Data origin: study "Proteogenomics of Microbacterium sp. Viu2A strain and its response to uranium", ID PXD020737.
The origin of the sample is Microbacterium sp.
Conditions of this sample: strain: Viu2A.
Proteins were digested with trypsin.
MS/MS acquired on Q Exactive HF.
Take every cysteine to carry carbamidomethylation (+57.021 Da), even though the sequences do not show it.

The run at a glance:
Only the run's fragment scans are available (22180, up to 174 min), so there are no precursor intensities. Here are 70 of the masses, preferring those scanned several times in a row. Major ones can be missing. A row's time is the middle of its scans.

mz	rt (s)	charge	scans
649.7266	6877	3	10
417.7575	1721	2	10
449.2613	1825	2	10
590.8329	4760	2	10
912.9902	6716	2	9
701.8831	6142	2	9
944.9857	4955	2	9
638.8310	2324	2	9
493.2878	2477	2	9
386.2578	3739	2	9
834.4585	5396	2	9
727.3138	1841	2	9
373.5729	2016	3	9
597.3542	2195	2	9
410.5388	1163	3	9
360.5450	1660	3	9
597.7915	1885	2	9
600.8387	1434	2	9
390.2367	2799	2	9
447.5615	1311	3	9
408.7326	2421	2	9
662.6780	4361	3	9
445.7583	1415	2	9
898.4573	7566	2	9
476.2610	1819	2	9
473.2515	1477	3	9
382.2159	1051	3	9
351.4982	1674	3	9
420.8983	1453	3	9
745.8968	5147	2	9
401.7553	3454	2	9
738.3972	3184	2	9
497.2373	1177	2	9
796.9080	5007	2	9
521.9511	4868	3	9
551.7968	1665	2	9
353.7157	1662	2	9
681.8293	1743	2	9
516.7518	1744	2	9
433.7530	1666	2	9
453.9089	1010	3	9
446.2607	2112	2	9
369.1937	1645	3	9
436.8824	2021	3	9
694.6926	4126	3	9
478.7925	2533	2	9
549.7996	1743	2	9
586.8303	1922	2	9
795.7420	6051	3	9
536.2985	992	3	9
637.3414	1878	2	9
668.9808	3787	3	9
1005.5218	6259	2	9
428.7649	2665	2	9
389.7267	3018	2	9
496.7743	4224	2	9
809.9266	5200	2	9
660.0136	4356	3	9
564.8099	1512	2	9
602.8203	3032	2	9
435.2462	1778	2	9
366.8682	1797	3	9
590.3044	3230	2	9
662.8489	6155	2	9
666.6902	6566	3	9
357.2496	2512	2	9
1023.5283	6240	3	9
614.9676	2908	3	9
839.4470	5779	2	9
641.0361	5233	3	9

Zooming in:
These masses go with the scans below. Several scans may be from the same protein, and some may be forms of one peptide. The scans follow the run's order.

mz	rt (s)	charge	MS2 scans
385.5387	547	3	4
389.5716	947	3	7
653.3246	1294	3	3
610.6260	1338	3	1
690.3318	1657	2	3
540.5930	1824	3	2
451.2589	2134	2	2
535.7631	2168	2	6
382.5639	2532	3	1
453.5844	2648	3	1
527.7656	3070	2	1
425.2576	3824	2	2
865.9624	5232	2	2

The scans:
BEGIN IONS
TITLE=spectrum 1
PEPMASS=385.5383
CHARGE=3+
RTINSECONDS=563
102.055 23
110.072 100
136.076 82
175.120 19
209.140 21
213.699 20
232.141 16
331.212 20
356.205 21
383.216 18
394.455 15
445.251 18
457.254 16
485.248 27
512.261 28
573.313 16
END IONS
Fragment annotation: 485.25: b4; 102.06: immonium E; 356.21: b3; 331.21: y3; 175.12: y1; 445.25: y4; 232.14: y2; 457.25: a4; 573.31: y6
Hits:
1. RAQEPGANVGR (0.99)
From: Uncharacterized protein (F6W70_09220, A0A4Y4B7N7, Microbacterium maritypicum)

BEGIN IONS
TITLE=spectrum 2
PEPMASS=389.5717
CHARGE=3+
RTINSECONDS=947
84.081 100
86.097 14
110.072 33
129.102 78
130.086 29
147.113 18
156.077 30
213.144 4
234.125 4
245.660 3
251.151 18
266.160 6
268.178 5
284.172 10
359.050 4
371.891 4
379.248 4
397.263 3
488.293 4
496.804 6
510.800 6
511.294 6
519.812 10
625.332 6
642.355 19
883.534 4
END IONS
Fragment annotation: none
Hits: not identified

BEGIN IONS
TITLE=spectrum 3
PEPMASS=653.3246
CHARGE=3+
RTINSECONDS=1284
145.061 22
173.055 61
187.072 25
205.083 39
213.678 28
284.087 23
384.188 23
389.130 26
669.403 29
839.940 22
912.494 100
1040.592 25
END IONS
Fragment annotation: 912.49: b9; 173.06: int(GD); 205.08: y2; 669.40: b6; 389.13: int(SEGD); 187.07: y2-H2O; 1040.59: b10; 384.19: int(PTNA); 145.06: int(GS); 839.94: b17-H2O 2+
Hits:
1. KRAEALAGDKPTNAGSEGDA (0.60)
From: Protein translocase subunit SecD (secD, A0AAD4A056, Microbacterium maritypicum), if the peptide is right

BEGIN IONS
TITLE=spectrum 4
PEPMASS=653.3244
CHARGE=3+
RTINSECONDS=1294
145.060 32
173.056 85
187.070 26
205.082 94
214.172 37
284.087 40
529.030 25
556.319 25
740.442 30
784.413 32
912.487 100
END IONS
Fragment annotation: 912.49: b9; 205.08: y2; 173.06: int(GD); 145.06: int(GS); 784.41: b16 2+; 740.44: b7; 187.07: y2-H2O; 556.32: b5
Hits:
1. KRAEALAGDKPTNAGSEGDA (0.90)
From: Protein translocase subunit SecD (secD, A0AAD4A056, Microbacterium maritypicum)

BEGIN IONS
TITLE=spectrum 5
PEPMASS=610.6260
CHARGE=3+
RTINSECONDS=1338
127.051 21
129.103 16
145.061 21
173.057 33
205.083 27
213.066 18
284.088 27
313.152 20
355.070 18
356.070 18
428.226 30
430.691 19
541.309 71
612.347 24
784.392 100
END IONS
Compared with scan 4, this peptide measures about 128.10 Da lighter. The peaks in common include scan 4's y2. Moved by the same mass: that scan's b5 to 428.23 (b4 here), b7 to 612.35 (b6 here), b9 to 784.39 (b8 here).
Fragment annotation: 784.39: b8; 541.31: b5; 173.06: int(GD); 428.23: b4; 205.08: y2; 612.35: b6; 127.05: int(GS-H2O); 145.06: int(GS); 313.15: int(PTN)
Hits:
1. RAEALAGDKPTNAGSEGDA (0.90)
From: Protein translocase subunit SecD (secD, A0AAD4A056, Microbacterium maritypicum)

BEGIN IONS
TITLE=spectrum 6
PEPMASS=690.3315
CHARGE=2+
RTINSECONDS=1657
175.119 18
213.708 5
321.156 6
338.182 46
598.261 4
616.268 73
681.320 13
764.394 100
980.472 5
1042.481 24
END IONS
Fragment annotation: 764.39: y6; 616.27: b5; 338.18: y2; 1042.48: b9; 175.12: y1; 681.32: prec-H2O 2+; 321.16: y2-NH3; 980.47: y8; 598.26: b5-H2O
Hits:
1. ENRTDPSIEYR (0.90)
From: Uncharacterized protein (F6W70_09220, A0A4Y4B7N7, Microbacterium maritypicum)

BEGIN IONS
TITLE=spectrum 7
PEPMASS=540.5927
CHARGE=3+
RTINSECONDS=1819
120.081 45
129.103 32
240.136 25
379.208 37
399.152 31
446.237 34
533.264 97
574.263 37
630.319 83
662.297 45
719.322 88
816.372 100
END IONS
Fragment annotation: 816.37: y8; 719.32: y7; 662.30: y6; 379.21: b3; 574.26: b5-NH3; 129.10: y1-H2O; 399.15: int(PGED)
Hits:
1. QLHPDVNPGEDAAEK (0.90)
From: Molecular chaperone DnaJ (dnaJ, A0ACD4BAN5, Microbacterium maritypicum)

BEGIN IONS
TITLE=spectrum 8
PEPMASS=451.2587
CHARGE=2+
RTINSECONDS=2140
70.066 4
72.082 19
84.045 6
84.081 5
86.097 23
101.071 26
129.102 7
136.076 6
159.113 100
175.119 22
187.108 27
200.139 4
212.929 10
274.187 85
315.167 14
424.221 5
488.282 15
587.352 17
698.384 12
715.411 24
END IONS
Fragment annotation: 159.11: a2; 274.19: y2; 187.11: b2; 101.07: immonium Q; 715.41: y6; 175.12: y1; 72.08: immonium V; 587.35: y5; 488.28: y4; 315.17: b3; 698.38: y6-NH3; 84.05: immonium Q-NH3
Hits:
1. SVQVVDVR (0.99)
From: Alpha-ketoacid dehydrogenase subunit beta (F6W70_14765, A0A4Y4B7J1, Microbacterium maritypicum)

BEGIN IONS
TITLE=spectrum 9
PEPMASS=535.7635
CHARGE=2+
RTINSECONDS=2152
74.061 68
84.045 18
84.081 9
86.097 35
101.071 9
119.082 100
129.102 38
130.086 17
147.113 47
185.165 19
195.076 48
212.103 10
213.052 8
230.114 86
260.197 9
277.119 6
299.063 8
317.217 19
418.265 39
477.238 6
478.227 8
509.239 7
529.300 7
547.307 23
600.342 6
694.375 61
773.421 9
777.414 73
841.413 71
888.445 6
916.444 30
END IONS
Fragment annotation: 230.11: b2; 777.41: y7-CH4SO; 841.41: y7; 74.06: a1; 694.38: y6; 147.11: y1; 418.27: y4; 129.10: y1-H2O; 86.10: immonium L/I; 547.31: y5; 317.22: y3; 84.05: immonium E-H2O; 130.09: y1-NH3; 212.10: b2-H2O; 260.20: y2; 84.08: immonium K-NH3; 101.07: immonium Q; 529.30: y5-H2O; 277.12: int(FE)
Hits:
1. TQM(+15.99)FETGIK (0.99)
From: F0F1 ATP synthase subunit beta (atpD, A0ACD4B2A3, Microbacterium maritypicum)

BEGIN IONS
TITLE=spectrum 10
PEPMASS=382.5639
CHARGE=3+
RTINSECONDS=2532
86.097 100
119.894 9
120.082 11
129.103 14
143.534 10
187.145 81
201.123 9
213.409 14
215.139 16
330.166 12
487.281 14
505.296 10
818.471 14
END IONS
Fragment annotation: 86.10: immonium L/I; 187.15: a2; 215.14: b2; 487.28: y4-H2O; 818.47: y7; 129.10: y1-H2O; 330.17: int(TID); 505.30: y4
Hits:
1. ITIDVVETKK (0.90)
From: Cell division initiation protein (MLI01_26730, A0A4Y4B7L8, Microbacterium maritypicum)

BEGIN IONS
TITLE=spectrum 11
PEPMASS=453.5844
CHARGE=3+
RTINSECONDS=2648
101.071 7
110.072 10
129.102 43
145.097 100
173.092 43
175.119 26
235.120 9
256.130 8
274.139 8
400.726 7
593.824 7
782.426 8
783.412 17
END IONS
Fragment annotation: 145.10: a2; 173.09: b2; 175.12: y1; 783.41: y7-NH3; 782.43: y7-H2O; 256.13: b3-H2O; 274.14: b3; 400.73: y7 2+; 593.82: y11 2+
Hits:
1. TATATLPSLDGRR (0.90)
From: SnoaL-like domain-containing protein (MLI01_01990, A0A4Y4B549, Microbacterium maritypicum)

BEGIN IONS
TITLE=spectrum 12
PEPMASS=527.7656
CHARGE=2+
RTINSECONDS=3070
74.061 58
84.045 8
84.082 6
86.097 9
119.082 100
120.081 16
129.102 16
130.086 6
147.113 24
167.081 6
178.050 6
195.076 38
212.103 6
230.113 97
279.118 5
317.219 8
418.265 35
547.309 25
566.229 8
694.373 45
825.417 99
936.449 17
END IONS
Compared with scan 9, the neutral mass is about 16.00 Da lighter. The peaks in common include that scan's b2, y1, y3, y4, y5 and y6. Moved by the same mass: that scan's y7 to 825.42.
Fragment annotation: 825.42: y7; 230.11: b2; 74.06: a1; 694.37: y6; 418.27: y4; 547.31: y5; 147.11: y1; 936.45: y8-NH3; 129.10: y1-H2O; 120.08: immonium F; 86.10: immonium L/I; 84.05: immonium E-H2O; 317.22: y3; 130.09: y1-NH3; 212.10: b2-H2O; 84.08: immonium K-NH3; 279.12: int(MF)
Hits:
1. TQMFETGIK (0.99)
From: F0F1 ATP synthase subunit beta (atpD, A0ACD4B2A3, Microbacterium maritypicum)

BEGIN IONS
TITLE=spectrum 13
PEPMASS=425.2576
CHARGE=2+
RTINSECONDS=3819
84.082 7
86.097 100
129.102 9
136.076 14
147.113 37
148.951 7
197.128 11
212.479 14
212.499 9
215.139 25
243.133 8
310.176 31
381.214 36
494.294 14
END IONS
Fragment annotation: 86.10: immonium L/I; 147.11: y1; 381.21: y3; 310.18: y2; 215.14: a2; 494.29: y4; 136.08: immonium Y; 129.10: y1-H2O; 243.13: b2; 84.08: immonium K-NH3
Hits:
1. ELLLAYK (0.99)
From: Pyruvate dehydrogenase (Acetyl-transferring), homodimeric type (aceE, A0ACD4BAR4, Microbacterium maritypicum)

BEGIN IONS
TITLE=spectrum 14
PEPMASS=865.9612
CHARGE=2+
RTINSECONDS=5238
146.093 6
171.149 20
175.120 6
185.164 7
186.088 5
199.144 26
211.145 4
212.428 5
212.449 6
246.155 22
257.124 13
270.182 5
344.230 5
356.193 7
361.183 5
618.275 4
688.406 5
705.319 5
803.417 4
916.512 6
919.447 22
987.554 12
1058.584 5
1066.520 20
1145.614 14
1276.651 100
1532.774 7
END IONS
Fragment annotation: 1276.65: y12; 199.14: b2; 919.45: y9; 246.16: y2; 171.15: a2; 1066.52: y10; 257.12: int(AGQ); 1532.77: y15; 356.19: int(VAGQ); 175.12: y1; 361.18: y3; 270.18: b3; 705.32: y7; 186.09: int(GQ); 211.15: int(PL); 618.28: y6
Hits:
1. VVAGQPLFTLSAADDAR (0.99)
From: Thymidine phosphorylase (NMQ05_06255, A0ACD4B9M8, Microbacterium maritypicum)

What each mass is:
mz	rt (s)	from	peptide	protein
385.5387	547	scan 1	RAQEPGANVGR	Uncharacterized protein (A0A4Y4B7N7)
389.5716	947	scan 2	unassigned	-
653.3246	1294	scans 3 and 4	KRAEALAGDKPTNAGSEGDA	secD
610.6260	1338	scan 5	RAEALAGDKPTNAGSEGDA	secD
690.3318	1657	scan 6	ENRTDPSIEYR	Uncharacterized protein (A0A4Y4B7N7)
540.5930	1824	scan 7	QLHPDVNPGEDAAEK	dnaJ
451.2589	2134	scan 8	SVQVVDVR	Alpha-ketoacid dehydrogenase subunit beta (A0A4Y4B7J1)
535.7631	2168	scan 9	TQM(+15.99)FETGIK	atpD
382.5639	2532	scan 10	ITIDVVETKK	Cell division initiation protein (A0A4Y4B7L8)
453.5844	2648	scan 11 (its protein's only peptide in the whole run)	TATATLPSLDGRR	SnoaL-like domain-containing protein (A0A4Y4B549) (rests on one peptide)
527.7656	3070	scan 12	TQMFETGIK	atpD
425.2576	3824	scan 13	ELLLAYK	aceE
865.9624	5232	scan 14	VVAGQPLFTLSAADDAR	Thymidine phosphorylase (A0ACD4B9M8)

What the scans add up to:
- Scans 1 and 6: 2 peptides of Uncharacterized protein (F6W70_09220, A0A4Y4B7N7, Microbacterium maritypicum). These scans cover residues 88-98 and 151-161 of its 257 residues.
- Scans 4 and 5: 2 peptides of Protein translocase subunit SecD (secD, A0AAD4A056, Microbacterium maritypicum). These scans cover residues 563-582 of its 582 residues. Scan 3 may belong here too.